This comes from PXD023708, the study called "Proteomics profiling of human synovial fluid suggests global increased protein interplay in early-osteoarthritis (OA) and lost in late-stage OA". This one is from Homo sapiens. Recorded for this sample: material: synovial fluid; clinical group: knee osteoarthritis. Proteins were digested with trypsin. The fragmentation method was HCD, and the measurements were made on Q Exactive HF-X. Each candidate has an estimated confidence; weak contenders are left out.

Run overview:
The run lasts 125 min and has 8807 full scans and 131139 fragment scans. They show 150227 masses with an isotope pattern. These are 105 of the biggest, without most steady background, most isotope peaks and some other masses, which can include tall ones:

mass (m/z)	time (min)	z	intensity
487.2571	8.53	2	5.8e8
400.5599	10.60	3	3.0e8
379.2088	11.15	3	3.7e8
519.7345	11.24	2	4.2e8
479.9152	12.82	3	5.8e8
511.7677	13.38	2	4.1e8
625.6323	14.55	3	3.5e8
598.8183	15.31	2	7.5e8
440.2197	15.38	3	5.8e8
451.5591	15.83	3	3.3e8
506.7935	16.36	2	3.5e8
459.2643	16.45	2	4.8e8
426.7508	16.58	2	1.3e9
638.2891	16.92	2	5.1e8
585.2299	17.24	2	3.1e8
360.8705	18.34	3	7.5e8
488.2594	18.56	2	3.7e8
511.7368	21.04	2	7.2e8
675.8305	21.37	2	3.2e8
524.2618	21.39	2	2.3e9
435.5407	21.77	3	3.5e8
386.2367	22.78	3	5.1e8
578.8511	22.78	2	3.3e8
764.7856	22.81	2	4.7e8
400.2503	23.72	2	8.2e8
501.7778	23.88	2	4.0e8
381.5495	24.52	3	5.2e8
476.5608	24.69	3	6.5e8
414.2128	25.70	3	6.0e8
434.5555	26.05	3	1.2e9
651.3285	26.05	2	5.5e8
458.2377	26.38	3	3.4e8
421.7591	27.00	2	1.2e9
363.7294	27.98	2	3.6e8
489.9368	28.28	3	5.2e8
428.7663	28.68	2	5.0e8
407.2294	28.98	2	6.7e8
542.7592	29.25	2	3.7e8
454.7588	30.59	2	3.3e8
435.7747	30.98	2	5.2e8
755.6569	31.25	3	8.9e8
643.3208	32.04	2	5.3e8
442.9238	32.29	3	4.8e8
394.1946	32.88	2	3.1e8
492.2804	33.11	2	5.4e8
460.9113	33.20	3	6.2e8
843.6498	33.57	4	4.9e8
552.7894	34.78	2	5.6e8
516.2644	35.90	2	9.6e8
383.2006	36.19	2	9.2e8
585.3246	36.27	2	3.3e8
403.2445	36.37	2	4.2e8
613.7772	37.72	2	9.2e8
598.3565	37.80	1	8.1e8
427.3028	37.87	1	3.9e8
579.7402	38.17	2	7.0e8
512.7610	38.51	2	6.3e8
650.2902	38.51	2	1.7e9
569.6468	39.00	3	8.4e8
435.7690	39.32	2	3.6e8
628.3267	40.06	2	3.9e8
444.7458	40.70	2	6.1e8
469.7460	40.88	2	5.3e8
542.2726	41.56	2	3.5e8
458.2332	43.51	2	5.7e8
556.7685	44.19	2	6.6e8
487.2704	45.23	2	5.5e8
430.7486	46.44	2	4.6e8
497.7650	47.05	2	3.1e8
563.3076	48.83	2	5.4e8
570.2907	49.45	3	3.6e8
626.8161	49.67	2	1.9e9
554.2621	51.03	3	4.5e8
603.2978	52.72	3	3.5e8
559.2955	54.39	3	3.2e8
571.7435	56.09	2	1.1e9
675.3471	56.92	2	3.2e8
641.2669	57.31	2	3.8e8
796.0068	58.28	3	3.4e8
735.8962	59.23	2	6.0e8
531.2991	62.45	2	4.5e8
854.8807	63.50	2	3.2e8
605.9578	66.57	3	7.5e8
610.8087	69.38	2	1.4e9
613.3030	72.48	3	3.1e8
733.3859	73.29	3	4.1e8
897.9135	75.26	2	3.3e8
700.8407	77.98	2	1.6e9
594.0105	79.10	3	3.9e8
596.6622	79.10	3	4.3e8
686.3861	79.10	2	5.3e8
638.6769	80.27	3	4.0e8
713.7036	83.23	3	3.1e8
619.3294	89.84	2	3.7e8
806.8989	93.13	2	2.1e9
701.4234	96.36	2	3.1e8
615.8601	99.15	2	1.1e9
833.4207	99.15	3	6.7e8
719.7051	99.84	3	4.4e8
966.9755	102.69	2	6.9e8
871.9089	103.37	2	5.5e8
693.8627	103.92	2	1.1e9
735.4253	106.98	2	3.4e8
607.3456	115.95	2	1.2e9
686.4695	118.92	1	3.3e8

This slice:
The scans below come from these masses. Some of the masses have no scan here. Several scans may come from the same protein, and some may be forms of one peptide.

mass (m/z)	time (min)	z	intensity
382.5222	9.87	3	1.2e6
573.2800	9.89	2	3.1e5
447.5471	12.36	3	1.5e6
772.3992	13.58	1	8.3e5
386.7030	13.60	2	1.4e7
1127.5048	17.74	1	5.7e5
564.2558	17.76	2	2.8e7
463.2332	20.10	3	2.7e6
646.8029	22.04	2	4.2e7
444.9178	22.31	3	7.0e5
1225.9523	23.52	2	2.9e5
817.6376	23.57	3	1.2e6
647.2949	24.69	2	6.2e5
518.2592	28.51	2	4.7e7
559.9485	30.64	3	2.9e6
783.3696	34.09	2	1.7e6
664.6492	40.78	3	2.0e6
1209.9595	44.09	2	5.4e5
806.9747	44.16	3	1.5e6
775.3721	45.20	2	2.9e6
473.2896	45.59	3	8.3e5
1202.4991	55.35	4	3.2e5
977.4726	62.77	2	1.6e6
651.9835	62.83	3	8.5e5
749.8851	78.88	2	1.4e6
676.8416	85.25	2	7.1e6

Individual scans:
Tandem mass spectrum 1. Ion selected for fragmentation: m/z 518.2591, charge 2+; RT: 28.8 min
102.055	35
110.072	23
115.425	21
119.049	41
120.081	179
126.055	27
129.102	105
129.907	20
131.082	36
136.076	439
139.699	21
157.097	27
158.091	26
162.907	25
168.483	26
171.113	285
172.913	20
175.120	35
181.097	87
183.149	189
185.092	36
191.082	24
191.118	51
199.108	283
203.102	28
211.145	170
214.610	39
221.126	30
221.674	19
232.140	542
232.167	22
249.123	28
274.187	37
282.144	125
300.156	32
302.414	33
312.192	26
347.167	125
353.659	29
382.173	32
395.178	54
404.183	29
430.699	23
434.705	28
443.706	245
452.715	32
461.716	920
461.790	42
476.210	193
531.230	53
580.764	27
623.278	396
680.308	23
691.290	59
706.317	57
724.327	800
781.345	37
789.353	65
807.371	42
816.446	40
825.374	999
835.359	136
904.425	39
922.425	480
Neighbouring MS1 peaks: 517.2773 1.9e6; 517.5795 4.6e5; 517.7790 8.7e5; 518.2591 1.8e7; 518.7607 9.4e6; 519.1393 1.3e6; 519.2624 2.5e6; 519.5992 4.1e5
Match: IPTTFEN[Deamidated]GR (confident)
From: Apolipoprotein D (APOD, P05090)
Ion assignments: 102.06 immonium E; 120.08 immonium F; 158.09 y1-NH3; 171.11 int PT-CO; 175.12 y1; 181.10 int PT-H2O; 183.15 a2; 185.09 int TT-H2O; 199.11 int PT; 203.10 int TT; 211.15 b2; 221.13 int TF-CO; 232.14 y2; 249.12 int TF; 282.14 int PTT-H2O; 300.16 int PTT; 312.19 b3; 347.17 y3; 353.66 y6-H2O²⁺; 404.18 y7-H2O²⁺; 452.72 y8-H2O²⁺; 461.72 y8²⁺; 476.21 y4; 623.28 y5; 691.29 int PTTFEN[Deamidated]; 706.32 y6-H2O; 724.33 y6; 825.37 y7; 922.43 y8

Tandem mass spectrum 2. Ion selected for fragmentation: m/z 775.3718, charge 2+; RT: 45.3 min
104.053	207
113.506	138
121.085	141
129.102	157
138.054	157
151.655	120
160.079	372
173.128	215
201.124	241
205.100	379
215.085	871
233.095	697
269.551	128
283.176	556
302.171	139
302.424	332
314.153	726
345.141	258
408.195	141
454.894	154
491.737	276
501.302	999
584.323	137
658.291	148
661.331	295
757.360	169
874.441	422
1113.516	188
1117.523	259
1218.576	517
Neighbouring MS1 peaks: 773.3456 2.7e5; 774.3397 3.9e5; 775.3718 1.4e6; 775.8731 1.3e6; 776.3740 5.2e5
Match: MTVTDQVNC[Carbamidomethyl]PK[Carbamidomethyl]LS (likely)
From: Apolipoprotein D (APOD, P05090), if the peptide is right
Ion assignments: 104.05 immonium M; 201.12 y2-H2O; 205.10 a2; 215.09 b2-H2O; 233.10 b2; 283.18 int PK[Carbamidomethyl]; 302.17 int TVT; 314.15 b3-H2O; 345.14 int TDQ; 501.30 y4; 661.33 y5; 757.36 b7-H2O; 874.44 y7; 1117.52 y9; 1218.58 y10

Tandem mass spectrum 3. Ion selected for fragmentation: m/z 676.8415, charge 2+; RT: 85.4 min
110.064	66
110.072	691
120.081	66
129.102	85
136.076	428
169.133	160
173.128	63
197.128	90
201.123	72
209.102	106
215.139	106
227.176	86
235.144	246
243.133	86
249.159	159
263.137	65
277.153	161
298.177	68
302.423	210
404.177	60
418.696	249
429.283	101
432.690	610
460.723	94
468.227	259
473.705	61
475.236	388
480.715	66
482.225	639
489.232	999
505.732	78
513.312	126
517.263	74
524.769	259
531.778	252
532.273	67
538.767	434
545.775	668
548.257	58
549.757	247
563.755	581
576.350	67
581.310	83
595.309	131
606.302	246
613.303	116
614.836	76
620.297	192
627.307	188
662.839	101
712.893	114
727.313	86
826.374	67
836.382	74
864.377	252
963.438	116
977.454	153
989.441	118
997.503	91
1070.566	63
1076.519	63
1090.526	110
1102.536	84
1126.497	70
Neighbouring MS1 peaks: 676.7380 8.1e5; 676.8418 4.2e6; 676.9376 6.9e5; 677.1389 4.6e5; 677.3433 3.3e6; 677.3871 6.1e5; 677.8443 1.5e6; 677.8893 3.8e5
Match: ESINYQELIPF (unlikely)
From: Hydrocephalus-inducing protein homolog (HYDIN, Q4G0P3), if the peptide is right
Ion assignments: 120.08 immonium F; 136.08 immonium Y; 263.14 y2; 836.38 a7; 864.38 b7; 977.45 b8; 1090.53 b9

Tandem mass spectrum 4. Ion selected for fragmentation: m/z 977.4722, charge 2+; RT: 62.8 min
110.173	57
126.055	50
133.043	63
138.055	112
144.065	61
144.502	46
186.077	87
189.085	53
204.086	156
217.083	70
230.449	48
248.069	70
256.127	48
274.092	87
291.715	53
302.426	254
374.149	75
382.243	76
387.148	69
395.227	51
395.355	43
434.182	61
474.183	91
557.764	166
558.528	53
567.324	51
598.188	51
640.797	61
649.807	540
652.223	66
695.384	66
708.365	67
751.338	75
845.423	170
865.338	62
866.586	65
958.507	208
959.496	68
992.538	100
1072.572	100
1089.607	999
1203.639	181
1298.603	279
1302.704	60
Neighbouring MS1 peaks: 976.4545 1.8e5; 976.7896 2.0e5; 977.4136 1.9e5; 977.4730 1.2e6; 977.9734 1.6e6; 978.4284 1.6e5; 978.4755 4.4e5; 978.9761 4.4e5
Match: STDTSC[Carbamidomethyl]VNPPTVQNAHIL (probable)
From: Complement factor H-related protein 1 (CFHR1, Q03591)
Ion assignments: 133.04 immonium C(cam); 189.09 b2; 374.15 int C[Carbamidomethyl]VN; 382.24 y3; 387.15 b4-H2O; 395.23 int PPTV; 474.18 b5-H2O; 567.32 y5; 652.22 b6; 695.38 y6; 865.34 b8; 992.54 y9; 1072.57 y10-NH3; 1089.61 y10; 1203.64 y11; 1302.70 y12

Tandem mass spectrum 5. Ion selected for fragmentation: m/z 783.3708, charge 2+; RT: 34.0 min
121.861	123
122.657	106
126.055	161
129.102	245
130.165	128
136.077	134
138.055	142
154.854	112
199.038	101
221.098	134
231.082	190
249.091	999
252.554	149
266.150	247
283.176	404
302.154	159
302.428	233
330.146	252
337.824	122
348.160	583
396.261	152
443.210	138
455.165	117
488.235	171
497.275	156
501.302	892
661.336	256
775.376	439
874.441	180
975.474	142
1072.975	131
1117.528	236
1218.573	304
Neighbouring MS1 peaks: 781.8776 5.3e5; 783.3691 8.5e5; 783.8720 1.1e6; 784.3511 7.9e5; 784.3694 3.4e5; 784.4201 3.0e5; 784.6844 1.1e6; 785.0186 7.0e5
Match: M[Oxidation]TVTDQVNC[Carbamidomethyl]PK[Carbamidomethyl]LS (likely)
From: Apolipoprotein D (APOD, P05090), if the peptide is right
Ion assignments: 221.10 a2; 231.08 b2-H2O; 249.09 b2; 283.18 int PK[Carbamidomethyl]; 330.15 b3-H2O; 348.16 b3; 396.26 int PK[Carbamidomethyl]L; 443.21 int C[Carbamidomethyl]PK[Carbamidomethyl]; 501.30 y4; 661.34 y5; 775.38 y6; 874.44 y7; 1117.53 y9; 1218.57 y10

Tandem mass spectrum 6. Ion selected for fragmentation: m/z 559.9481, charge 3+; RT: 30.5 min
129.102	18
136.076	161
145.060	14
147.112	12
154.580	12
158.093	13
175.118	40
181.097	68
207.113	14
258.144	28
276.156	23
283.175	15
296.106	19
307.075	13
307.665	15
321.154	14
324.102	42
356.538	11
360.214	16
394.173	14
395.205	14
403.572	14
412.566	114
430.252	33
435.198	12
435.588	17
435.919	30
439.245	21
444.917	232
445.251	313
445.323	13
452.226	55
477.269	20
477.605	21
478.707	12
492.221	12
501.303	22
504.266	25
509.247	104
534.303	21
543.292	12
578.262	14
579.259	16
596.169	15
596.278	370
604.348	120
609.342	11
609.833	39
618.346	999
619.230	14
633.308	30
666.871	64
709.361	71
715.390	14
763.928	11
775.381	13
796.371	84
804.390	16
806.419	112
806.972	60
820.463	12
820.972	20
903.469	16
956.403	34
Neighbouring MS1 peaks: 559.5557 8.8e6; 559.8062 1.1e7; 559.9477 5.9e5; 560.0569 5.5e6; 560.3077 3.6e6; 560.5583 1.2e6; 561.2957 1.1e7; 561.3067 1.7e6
Match: not identified

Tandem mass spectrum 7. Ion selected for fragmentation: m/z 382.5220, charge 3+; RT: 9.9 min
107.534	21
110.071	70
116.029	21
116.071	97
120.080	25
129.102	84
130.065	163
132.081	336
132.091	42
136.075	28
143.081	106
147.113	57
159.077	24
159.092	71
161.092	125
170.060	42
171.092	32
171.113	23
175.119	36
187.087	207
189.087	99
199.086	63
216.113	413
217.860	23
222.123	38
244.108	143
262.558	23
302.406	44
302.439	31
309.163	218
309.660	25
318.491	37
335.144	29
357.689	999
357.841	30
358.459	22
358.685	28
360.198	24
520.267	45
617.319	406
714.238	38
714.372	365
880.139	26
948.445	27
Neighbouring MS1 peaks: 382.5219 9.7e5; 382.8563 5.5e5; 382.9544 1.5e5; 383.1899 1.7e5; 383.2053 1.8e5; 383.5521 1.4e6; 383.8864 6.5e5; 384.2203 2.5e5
Match: GWSTPPK[Carbamidomethyl]C[Carbamidomethyl]R (probable)
From: Complement factor H-related protein 1 (CFHR1, Q03591) (or a close relative)
Ion assignments: 159.09 immonium W; 161.09 int ST-CO; 175.12 y1; 189.09 int ST; 216.11 a2; 244.11 b2; 309.16 y4²⁺; 357.69 y5²⁺; 520.27 y3; 617.32 y4; 714.37 y5

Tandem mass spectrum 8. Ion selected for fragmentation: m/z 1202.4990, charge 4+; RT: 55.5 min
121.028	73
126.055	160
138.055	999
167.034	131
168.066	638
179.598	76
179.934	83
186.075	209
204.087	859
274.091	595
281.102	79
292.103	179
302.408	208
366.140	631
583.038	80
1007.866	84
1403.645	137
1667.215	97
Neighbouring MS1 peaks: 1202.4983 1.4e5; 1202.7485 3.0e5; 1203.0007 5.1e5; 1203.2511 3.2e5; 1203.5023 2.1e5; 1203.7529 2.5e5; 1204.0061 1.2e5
Match: no confident match

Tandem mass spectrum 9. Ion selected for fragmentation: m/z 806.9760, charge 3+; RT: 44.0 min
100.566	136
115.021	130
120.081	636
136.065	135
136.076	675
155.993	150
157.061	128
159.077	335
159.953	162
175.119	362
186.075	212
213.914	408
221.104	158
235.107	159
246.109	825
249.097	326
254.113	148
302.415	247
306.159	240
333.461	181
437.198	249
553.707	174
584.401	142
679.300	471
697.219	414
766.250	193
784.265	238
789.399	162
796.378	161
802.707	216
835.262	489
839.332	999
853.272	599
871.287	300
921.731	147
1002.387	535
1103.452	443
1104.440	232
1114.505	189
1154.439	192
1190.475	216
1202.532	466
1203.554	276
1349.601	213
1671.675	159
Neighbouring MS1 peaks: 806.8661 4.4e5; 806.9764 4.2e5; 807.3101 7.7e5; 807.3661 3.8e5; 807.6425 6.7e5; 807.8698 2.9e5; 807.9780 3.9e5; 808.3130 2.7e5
Match: [Gln->pyro-Glu]-QHMDSDSSPSSSSTYC[Carbamidomethyl]NQMMR (confident)
From: Ribonuclease pancreatic (RNASE1, P07998)
Ion assignments: 136.08 immonium Y; 175.12 y1; 221.10 a2; 249.10 b2; 306.16 y2; 437.20 y3; 679.30 y5; 697.22 b6; 766.25 b7-H2O; 784.27 b7; 839.33 y6; 853.27 b8-H2O; 871.29 b8; 1002.39 y7; 1103.45 y8; 1154.44 y20²⁺; 1190.48 y9

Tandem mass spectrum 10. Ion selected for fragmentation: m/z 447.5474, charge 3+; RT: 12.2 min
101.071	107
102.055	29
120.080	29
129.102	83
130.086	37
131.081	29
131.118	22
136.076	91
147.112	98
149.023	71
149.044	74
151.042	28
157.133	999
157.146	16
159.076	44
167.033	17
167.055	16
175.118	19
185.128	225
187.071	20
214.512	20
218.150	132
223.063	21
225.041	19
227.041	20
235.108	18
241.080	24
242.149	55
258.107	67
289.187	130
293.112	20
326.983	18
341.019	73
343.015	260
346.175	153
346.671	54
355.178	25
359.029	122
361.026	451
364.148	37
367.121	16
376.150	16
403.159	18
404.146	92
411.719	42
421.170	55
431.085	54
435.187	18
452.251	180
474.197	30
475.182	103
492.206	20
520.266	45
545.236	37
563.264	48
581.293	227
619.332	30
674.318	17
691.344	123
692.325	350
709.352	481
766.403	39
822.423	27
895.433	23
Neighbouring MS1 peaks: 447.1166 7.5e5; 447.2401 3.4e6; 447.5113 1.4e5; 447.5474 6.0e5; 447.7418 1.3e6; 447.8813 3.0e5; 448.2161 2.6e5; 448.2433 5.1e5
Match: TGESAEFVC[Carbamidomethyl]K[Carbamidomethyl]R (possible)
From: Complement factor H-related protein 1 (CFHR1, Q03591), if the peptide is right
Ion assignments: 102.06 immonium E; 120.08 immonium F; 131.08 a2; 159.08 b2; 175.12 y1; 520.27 y3; 619.33 y4; 766.40 y5; 895.43 y6

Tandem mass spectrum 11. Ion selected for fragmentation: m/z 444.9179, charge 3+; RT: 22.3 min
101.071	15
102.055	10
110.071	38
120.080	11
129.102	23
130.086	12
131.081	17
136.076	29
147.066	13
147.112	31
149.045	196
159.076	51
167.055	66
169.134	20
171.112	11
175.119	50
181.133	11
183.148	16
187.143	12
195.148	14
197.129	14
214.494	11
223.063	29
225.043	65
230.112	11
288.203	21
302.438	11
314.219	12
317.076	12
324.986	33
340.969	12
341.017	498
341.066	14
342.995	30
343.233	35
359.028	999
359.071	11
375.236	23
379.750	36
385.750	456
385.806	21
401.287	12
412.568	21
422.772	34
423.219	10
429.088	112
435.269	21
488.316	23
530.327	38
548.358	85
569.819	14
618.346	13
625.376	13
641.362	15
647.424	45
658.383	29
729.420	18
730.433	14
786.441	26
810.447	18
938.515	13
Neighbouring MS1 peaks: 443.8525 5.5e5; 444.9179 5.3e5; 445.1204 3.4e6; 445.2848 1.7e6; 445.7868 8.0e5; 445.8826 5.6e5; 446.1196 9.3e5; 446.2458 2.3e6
Match: PPTVQNAHILSR (probable)
From: Complement factor H-related protein 1 (CFHR1, Q03591)
Ion assignments: 101.07 immonium Q; 110.07 immonium H; 175.12 y1; 375.24 y3; 412.57 y11³⁺; 423.22 b8²⁺; 488.32 y4; 569.82 y10²⁺; 618.35 y11²⁺; 625.38 y5; 938.52 y8

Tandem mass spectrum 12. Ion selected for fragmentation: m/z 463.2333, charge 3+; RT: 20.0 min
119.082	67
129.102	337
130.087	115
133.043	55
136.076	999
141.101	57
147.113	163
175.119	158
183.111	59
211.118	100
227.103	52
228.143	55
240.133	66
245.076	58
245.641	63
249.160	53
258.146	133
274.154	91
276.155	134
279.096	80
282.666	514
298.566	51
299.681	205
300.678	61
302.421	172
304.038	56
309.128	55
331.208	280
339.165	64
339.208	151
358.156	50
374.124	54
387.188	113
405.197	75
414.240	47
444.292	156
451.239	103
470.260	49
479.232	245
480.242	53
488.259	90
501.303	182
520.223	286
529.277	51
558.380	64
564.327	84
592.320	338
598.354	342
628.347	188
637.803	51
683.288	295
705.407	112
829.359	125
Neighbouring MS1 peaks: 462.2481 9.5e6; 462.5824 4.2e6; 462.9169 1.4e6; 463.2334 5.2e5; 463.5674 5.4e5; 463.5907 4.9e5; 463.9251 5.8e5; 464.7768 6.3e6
Match: INH[Carbamidomethyl]GILYDEEK (likely) or [Carbamidomethyl]-INHGILYDEEK (unlikely)
The site of the modification is ambiguous.
From: Complement factor H-related protein 1 (CFHR1, Q03591) (or a close relative), if the peptide is right
Ion assignments (first sequence): 129.10 y1-H2O; 130.09 y1-NH3; 136.08 immonium Y; 147.11 y1; 258.15 y2-H2O; 276.16 y2; 387.19 y3-H2O; 405.20 y3; 451.24 a4; 479.23 b4; 520.22 y4; 564.33 a5; 592.32 b5; 637.80 y10²⁺; 683.29 y5; 705.41 b6

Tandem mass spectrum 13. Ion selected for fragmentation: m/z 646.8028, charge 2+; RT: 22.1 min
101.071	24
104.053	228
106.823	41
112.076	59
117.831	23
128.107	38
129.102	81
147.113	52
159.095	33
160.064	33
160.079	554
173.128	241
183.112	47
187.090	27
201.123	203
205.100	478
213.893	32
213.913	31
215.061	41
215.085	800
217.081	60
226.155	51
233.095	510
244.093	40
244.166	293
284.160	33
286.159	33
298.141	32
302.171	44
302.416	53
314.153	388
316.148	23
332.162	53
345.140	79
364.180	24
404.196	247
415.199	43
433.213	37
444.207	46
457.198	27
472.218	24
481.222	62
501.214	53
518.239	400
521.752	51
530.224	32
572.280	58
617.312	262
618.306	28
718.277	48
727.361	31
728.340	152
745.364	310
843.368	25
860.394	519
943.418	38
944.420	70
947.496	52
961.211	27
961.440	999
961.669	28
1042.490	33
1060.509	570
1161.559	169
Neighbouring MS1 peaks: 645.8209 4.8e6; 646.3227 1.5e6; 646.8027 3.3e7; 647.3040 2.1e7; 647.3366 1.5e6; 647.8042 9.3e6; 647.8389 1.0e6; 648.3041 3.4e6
Match: MTVTDQVNC[Carbamidomethyl]PK (confident)
From: Apolipoprotein D (APOD, P05090)
Ion assignments: 101.07 immonium Q; 104.05 immonium M; 129.10 y1-H2O; 147.11 y1; 173.13 int TV-CO; 183.11 int TV-H2O; 201.12 int TV; 205.10 a2; 215.09 b2-H2O; 217.08 int TD; 226.16 y2-H2O; 233.10 b2; 244.09 int DQ; 244.17 y2; 284.16 int TVT-H2O; 298.14 int VTD-H2O; 302.17 int TVT; 314.15 b3-H2O; 316.15 int VTD; 332.16 b3; 345.14 int TDQ; 404.20 y3; 415.20 b4-H2O; 433.21 b4; 444.21 int VTDQ; 472.22 y8-H2O²⁺; 481.22 y8²⁺; 501.21 y4-NH3; 518.24 y4; 521.75 y9-H2O²⁺; 530.22 b5-H2O; 572.28 y10-H2O²⁺; 617.31 y5; 728.34 y6-NH3; 745.36 y6; 843.37 y7-NH3; 860.39 y7; 944.42 y8-NH3; 961.44 y8; 1042.49 y9-H2O; 1060.51 y9; 1161.56 y10

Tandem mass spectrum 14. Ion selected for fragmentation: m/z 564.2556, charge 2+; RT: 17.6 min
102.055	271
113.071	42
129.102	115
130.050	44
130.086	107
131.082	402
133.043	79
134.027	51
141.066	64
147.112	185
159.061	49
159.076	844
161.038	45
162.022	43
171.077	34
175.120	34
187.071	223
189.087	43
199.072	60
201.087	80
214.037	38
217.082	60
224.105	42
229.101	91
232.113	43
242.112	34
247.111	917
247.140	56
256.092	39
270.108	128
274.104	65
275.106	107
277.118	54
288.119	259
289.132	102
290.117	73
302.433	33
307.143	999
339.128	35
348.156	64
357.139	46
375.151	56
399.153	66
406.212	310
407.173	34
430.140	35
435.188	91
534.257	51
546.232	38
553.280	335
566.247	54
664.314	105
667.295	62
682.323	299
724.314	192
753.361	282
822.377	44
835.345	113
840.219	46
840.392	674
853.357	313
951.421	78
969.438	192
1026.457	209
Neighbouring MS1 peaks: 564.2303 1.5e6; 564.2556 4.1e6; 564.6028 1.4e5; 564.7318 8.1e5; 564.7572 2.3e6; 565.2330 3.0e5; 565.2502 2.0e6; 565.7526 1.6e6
Match: TGESAEFVC[Carbamidomethyl]K (confident)
From: Complement factor H-related protein 1 (CFHR1, Q03591)
Ion assignments: 102.06 immonium E; 129.10 y1-H2O; 130.09 y1-NH3; 131.08 a2; 133.04 immonium C(cam); 141.07 b2-H2O; 147.11 y1; 159.08 b2; 187.07 int GE; 189.09 int ES-CO; 199.07 int ES-H2O; 201.09 int AE; 217.08 int ES; 256.09 int GES-H2O; 270.11 b3-H2O; 274.10 int GES; 277.12 int EF; 288.12 b3; 289.13 y2-H2O; 290.12 y2-NH3; 307.14 y2; 348.16 int AEF; 357.14 b4-H2O; 375.15 b4; 406.21 y3; 407.17 int FVC[Carbamidomethyl]; 435.19 int SAEF; 553.28 y4; 664.31 y5-H2O; 682.32 y5; 753.36 y6; 822.38 y7-H2O; 840.39 y7; 951.42 y8-H2O; 969.44 y8; 1026.46 y9

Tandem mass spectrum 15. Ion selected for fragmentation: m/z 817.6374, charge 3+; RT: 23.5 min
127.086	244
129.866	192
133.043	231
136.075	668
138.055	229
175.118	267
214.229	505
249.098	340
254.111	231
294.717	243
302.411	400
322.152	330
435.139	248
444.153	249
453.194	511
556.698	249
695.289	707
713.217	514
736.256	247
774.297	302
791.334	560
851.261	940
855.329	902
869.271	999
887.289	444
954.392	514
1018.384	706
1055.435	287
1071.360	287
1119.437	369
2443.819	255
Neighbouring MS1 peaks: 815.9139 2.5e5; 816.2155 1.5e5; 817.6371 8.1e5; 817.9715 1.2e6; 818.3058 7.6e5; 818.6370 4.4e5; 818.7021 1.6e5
Match: [Gln->pyro-Glu]-QHM[Oxidation]DSDSSPSSSSTYC[Carbamidomethyl]NQMM[Oxidation]R (probable) or [Gln->pyro-Glu]-QHM[Oxidation]DSDSSPSSSSTYC[Carbamidomethyl]NQM[Oxidation]MR (unlikely)
The site of the modification is ambiguous.
From: Ribonuclease pancreatic (RNASE1, P07998)
Ion assignments (first sequence): 133.04 immonium C(cam); 136.08 immonium Y; 175.12 y1; 249.10 b2; 322.15 y2; 435.14 b8-H2O²⁺; 444.15 b8²⁺; 453.19 y3; 695.29 y5; 713.22 b6; 736.26 b7-CH4SO; 774.30 y13-NH3²⁺; 855.33 y6; 869.27 b8-H2O; 887.29 b8; 954.39 y7-CH4SO; 1018.38 y7; 1055.44 y8-CH4SO; 1071.36 b10; 1119.44 y8

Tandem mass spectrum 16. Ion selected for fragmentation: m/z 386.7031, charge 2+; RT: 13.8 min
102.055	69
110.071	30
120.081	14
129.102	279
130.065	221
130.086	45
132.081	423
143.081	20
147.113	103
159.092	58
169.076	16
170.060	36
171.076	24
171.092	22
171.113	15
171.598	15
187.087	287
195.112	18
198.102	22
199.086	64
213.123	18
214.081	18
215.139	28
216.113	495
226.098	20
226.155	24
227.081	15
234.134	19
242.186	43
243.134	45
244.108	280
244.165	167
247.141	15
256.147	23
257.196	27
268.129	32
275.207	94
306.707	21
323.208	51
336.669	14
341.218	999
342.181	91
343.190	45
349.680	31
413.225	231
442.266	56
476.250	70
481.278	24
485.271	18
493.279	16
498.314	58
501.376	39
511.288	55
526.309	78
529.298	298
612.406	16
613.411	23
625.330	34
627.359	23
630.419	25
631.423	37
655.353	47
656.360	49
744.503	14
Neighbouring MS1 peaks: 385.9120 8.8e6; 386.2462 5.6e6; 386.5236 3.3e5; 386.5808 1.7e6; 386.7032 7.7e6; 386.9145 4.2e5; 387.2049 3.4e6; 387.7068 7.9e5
Relative to scan 7, this peptide measures about 373.15 Da lighter. Shared peaks include scan 7's b2. Shifted by that mass: scan 7's y3 to 147.11 (y1 here), y4 to 244.17 (y2 here), y5 to 341.22 (y3 here).
Match: GWSTPPK (confident)
From: Complement factor H-related protein 1 (CFHR1, Q03591) (or a close relative)
Ion assignments: 129.10 y1-H2O; 130.09 y1-NH3; 147.11 y1; 159.09 immonium W; 195.11 int PP; 213.12 y4-NH3²⁺; 216.11 a2; 226.10 b2-H2O; 226.16 y2-H2O; 244.11 b2; 244.17 y2; 256.15 y5-H2O²⁺; 323.21 y3-H2O; 341.22 y3; 349.68 y6-NH3²⁺; 442.27 y4; 511.29 y5-H2O; 529.30 y5
Likely interfering peptide: RQGALELIKK (3+), giving 275.21 y2; 413.23 b4; 501.38 y4; 526.31 b5; 630.42 y5; 655.35 b6

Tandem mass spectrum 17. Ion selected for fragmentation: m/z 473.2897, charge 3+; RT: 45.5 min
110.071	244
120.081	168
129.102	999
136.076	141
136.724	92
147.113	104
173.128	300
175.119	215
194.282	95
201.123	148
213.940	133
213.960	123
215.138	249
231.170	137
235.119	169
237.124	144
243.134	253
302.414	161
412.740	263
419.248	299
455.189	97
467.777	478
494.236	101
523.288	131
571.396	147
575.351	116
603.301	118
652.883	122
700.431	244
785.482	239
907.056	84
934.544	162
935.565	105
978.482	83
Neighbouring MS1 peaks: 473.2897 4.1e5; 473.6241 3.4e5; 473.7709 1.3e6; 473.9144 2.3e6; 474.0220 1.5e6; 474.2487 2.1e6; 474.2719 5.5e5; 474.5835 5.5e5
Match: LKLEPHEGLLLR (confident)
From: Amino acid transporter heavy chain SLC3A2 (SLC3A2, P08195)
Ion assignments: 110.07 immonium H; 175.12 y1; 419.25 y7²⁺; 467.78 y8²⁺; 523.29 y9-H2O²⁺; 571.40 y5; 652.88 y11²⁺; 700.43 y6; 934.54 y8

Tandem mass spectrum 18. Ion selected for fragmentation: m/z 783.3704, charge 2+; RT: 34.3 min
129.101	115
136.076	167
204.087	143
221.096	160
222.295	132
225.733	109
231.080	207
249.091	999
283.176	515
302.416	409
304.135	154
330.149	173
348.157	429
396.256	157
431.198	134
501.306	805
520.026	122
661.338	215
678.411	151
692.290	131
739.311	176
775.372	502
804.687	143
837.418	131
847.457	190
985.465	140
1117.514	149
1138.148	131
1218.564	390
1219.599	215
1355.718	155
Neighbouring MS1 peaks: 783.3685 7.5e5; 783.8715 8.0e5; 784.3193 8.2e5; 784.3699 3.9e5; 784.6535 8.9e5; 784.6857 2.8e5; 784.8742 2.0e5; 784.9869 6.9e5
Match: M[Oxidation]TVTDQVNC[Carbamidomethyl]PK[Carbamidomethyl]LS (likely)
From: Apolipoprotein D (APOD, P05090), if the peptide is right
Ion assignments: 221.10 a2; 231.08 b2-H2O; 249.09 b2; 283.18 int PK[Carbamidomethyl]; 330.15 b3-H2O; 348.16 b3; 396.26 int PK[Carbamidomethyl]L; 431.20 b4-H2O; 501.31 y4; 661.34 y5; 692.29 b6; 775.37 y6; 985.47 y8-NH3; 1117.51 y9; 1218.56 y10

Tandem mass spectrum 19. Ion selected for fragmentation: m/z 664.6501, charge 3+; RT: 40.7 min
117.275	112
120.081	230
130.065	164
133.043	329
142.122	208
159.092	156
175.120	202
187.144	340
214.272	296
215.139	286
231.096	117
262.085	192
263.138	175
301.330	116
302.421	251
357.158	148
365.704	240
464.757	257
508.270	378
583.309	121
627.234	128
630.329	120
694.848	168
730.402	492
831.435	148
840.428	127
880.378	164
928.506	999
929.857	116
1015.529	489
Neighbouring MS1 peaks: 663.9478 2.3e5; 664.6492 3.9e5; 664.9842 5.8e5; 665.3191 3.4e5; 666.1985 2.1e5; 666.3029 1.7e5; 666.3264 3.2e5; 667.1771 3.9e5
Match: ITC[Carbamidomethyl]TEEGWSPTPK[Carbamidomethyl]C[Carbamidomethyl]LR (possible)
From: Complement factor H-related protein 1 (CFHR1, Q03591) (or a close relative), if the peptide is right
Ion assignments: 133.04 immonium C(cam); 159.09 immonium W; 175.12 y1; 187.14 a2; 215.14 b2; 231.10 int TE; 262.09 int TC[Carbamidomethyl]; 357.16 b3-H2O; 365.70 y5²⁺; 464.76 y7²⁺; 508.27 y8²⁺; 730.40 y5; 831.44 y6; 928.51 y7; 1015.53 y8

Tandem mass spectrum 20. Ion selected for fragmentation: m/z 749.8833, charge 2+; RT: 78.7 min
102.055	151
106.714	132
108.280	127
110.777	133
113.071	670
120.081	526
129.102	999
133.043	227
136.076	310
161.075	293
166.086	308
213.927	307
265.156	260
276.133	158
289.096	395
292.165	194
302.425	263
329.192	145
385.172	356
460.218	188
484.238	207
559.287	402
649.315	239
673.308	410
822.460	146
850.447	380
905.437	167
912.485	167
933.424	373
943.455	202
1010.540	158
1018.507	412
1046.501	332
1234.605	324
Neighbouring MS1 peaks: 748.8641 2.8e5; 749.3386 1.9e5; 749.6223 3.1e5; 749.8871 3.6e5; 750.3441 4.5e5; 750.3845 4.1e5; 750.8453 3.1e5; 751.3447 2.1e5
Match: YKPFSQVPTGEVF (likely)
From: Complement factor H-related protein 1 (CFHR1, Q03591) (or a close relative), if the peptide is right
Ion assignments: 102.06 immonium E; 120.08 immonium F; 136.08 immonium Y; 166.09 y1; 265.16 y2; 292.17 b2; 385.17 int PTGE; 460.22 int PFSQ; 484.24 int PTGEV; 559.29 int PFSQV; 649.32 y6; 850.45 b7; 1234.61 b11

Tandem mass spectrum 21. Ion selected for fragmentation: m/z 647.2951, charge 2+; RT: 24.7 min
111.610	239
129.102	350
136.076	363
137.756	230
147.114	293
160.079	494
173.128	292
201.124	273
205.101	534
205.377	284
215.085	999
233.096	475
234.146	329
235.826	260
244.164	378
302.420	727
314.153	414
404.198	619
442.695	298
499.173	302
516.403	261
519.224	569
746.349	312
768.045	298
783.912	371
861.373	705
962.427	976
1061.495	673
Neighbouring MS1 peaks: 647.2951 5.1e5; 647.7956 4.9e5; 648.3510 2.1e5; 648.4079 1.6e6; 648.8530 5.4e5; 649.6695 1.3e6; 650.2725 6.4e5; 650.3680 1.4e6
Relative to scan 13, this peptide measures about 0.98 Da heavier. The peaks in common include that scan's b2, y1, y2 and y3. Moved by the same mass: that scan's y4 to 519.22, y6 to 746.35, y7 to 861.37, y8 to 962.43, y9 to 1061.50.
Match: MTVTDQVN[Deamidated]C[Carbamidomethyl]PK (confident)
From: Apolipoprotein D (APOD, P05090)
Ion assignments: 129.10 y1-H2O; 147.11 y1; 173.13 int TV-CO; 201.12 int TV; 205.10 a2; 215.09 b2-H2O; 233.10 b2; 244.16 y2; 314.15 b3-H2O; 404.20 y3; 519.22 y4; 746.35 y6; 861.37 y7; 962.43 y8; 1061.50 y9

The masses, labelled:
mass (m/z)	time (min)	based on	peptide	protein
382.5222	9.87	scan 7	GWSTPPK[Carbamidomethyl]C[Carbamidomethyl]R	CFHR1 (or a close relative)
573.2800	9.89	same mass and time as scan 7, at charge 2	GWSTPPK[Carbamidomethyl]C[Carbamidomethyl]R	CFHR1 (or a close relative)
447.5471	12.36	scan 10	TGESAEFVC[Carbamidomethyl]K[Carbamidomethyl]R (only a guess)	CFHR1, if the peptide is right
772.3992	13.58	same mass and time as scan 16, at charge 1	GWSTPPK	CFHR1 (or a close relative)
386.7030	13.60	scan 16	GWSTPPK	CFHR1 (or a close relative)
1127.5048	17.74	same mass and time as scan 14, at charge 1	TGESAEFVC[Carbamidomethyl]K	CFHR1
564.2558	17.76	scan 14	TGESAEFVC[Carbamidomethyl]K	CFHR1
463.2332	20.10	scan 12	INH[Carbamidomethyl]GILYDEEK (uncertain)	CFHR1 (or a close relative), if the peptide is right
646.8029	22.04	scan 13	MTVTDQVNC[Carbamidomethyl]PK	APOD
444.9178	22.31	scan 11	PPTVQNAHILSR	CFHR1
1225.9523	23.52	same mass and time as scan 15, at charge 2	[Gln->pyro-Glu]-QHM[Oxidation]DSDSSPSSSSTYC[Carbamidomethyl]NQMM[Oxidation]R (site uncertain)	RNASE1
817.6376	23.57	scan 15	[Gln->pyro-Glu]-QHM[Oxidation]DSDSSPSSSSTYC[Carbamidomethyl]NQMM[Oxidation]R (site uncertain)	RNASE1
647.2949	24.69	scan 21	MTVTDQVN[Deamidated]C[Carbamidomethyl]PK	APOD
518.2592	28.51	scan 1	IPTTFEN[Deamidated]GR	APOD
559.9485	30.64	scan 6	not assigned	-
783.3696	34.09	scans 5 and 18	M[Oxidation]TVTDQVNC[Carbamidomethyl]PK[Carbamidomethyl]LS (uncertain)	APOD, if the peptide is right
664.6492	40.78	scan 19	ITC[Carbamidomethyl]TEEGWSPTPK[Carbamidomethyl]C[Carbamidomethyl]LR (only a guess)	CFHR1 (or a close relative), if the peptide is right
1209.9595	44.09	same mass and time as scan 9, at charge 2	[Gln->pyro-Glu]-QHMDSDSSPSSSSTYC[Carbamidomethyl]NQMMR	RNASE1
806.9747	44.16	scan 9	[Gln->pyro-Glu]-QHMDSDSSPSSSSTYC[Carbamidomethyl]NQMMR	RNASE1
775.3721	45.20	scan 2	MTVTDQVNC[Carbamidomethyl]PK[Carbamidomethyl]LS (uncertain)	APOD, if the peptide is right
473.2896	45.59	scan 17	LKLEPHEGLLLR	SLC3A2
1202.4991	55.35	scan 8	not assigned	-
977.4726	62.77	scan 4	STDTSC[Carbamidomethyl]VNPPTVQNAHIL	CFHR1
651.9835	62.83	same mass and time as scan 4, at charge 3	STDTSC[Carbamidomethyl]VNPPTVQNAHIL	CFHR1
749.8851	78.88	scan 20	YKPFSQVPTGEVF (uncertain)	CFHR1 (or a close relative), if the peptide is right
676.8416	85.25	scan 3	ESINYQELIPF (only a guess)	HYDIN, if the peptide is right

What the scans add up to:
- Scans 1, 13 and 21: 2 peptides of Apolipoprotein D (APOD, P05090). These scans cover residues 52-60 and 177-187 of its 189 residues. Scans 2, 5 and 18 may belong here too.
- Scans 4, 7, 11, 14 and 16: 5 peptides of Complement factor H-related protein 1 (CFHR1, Q03591). These scans cover residues 133-161 and 292-301 of its 330 residues. 2 of the peptides could also come from a close relative. Scans 10, 12, 19 and 20 may belong here too.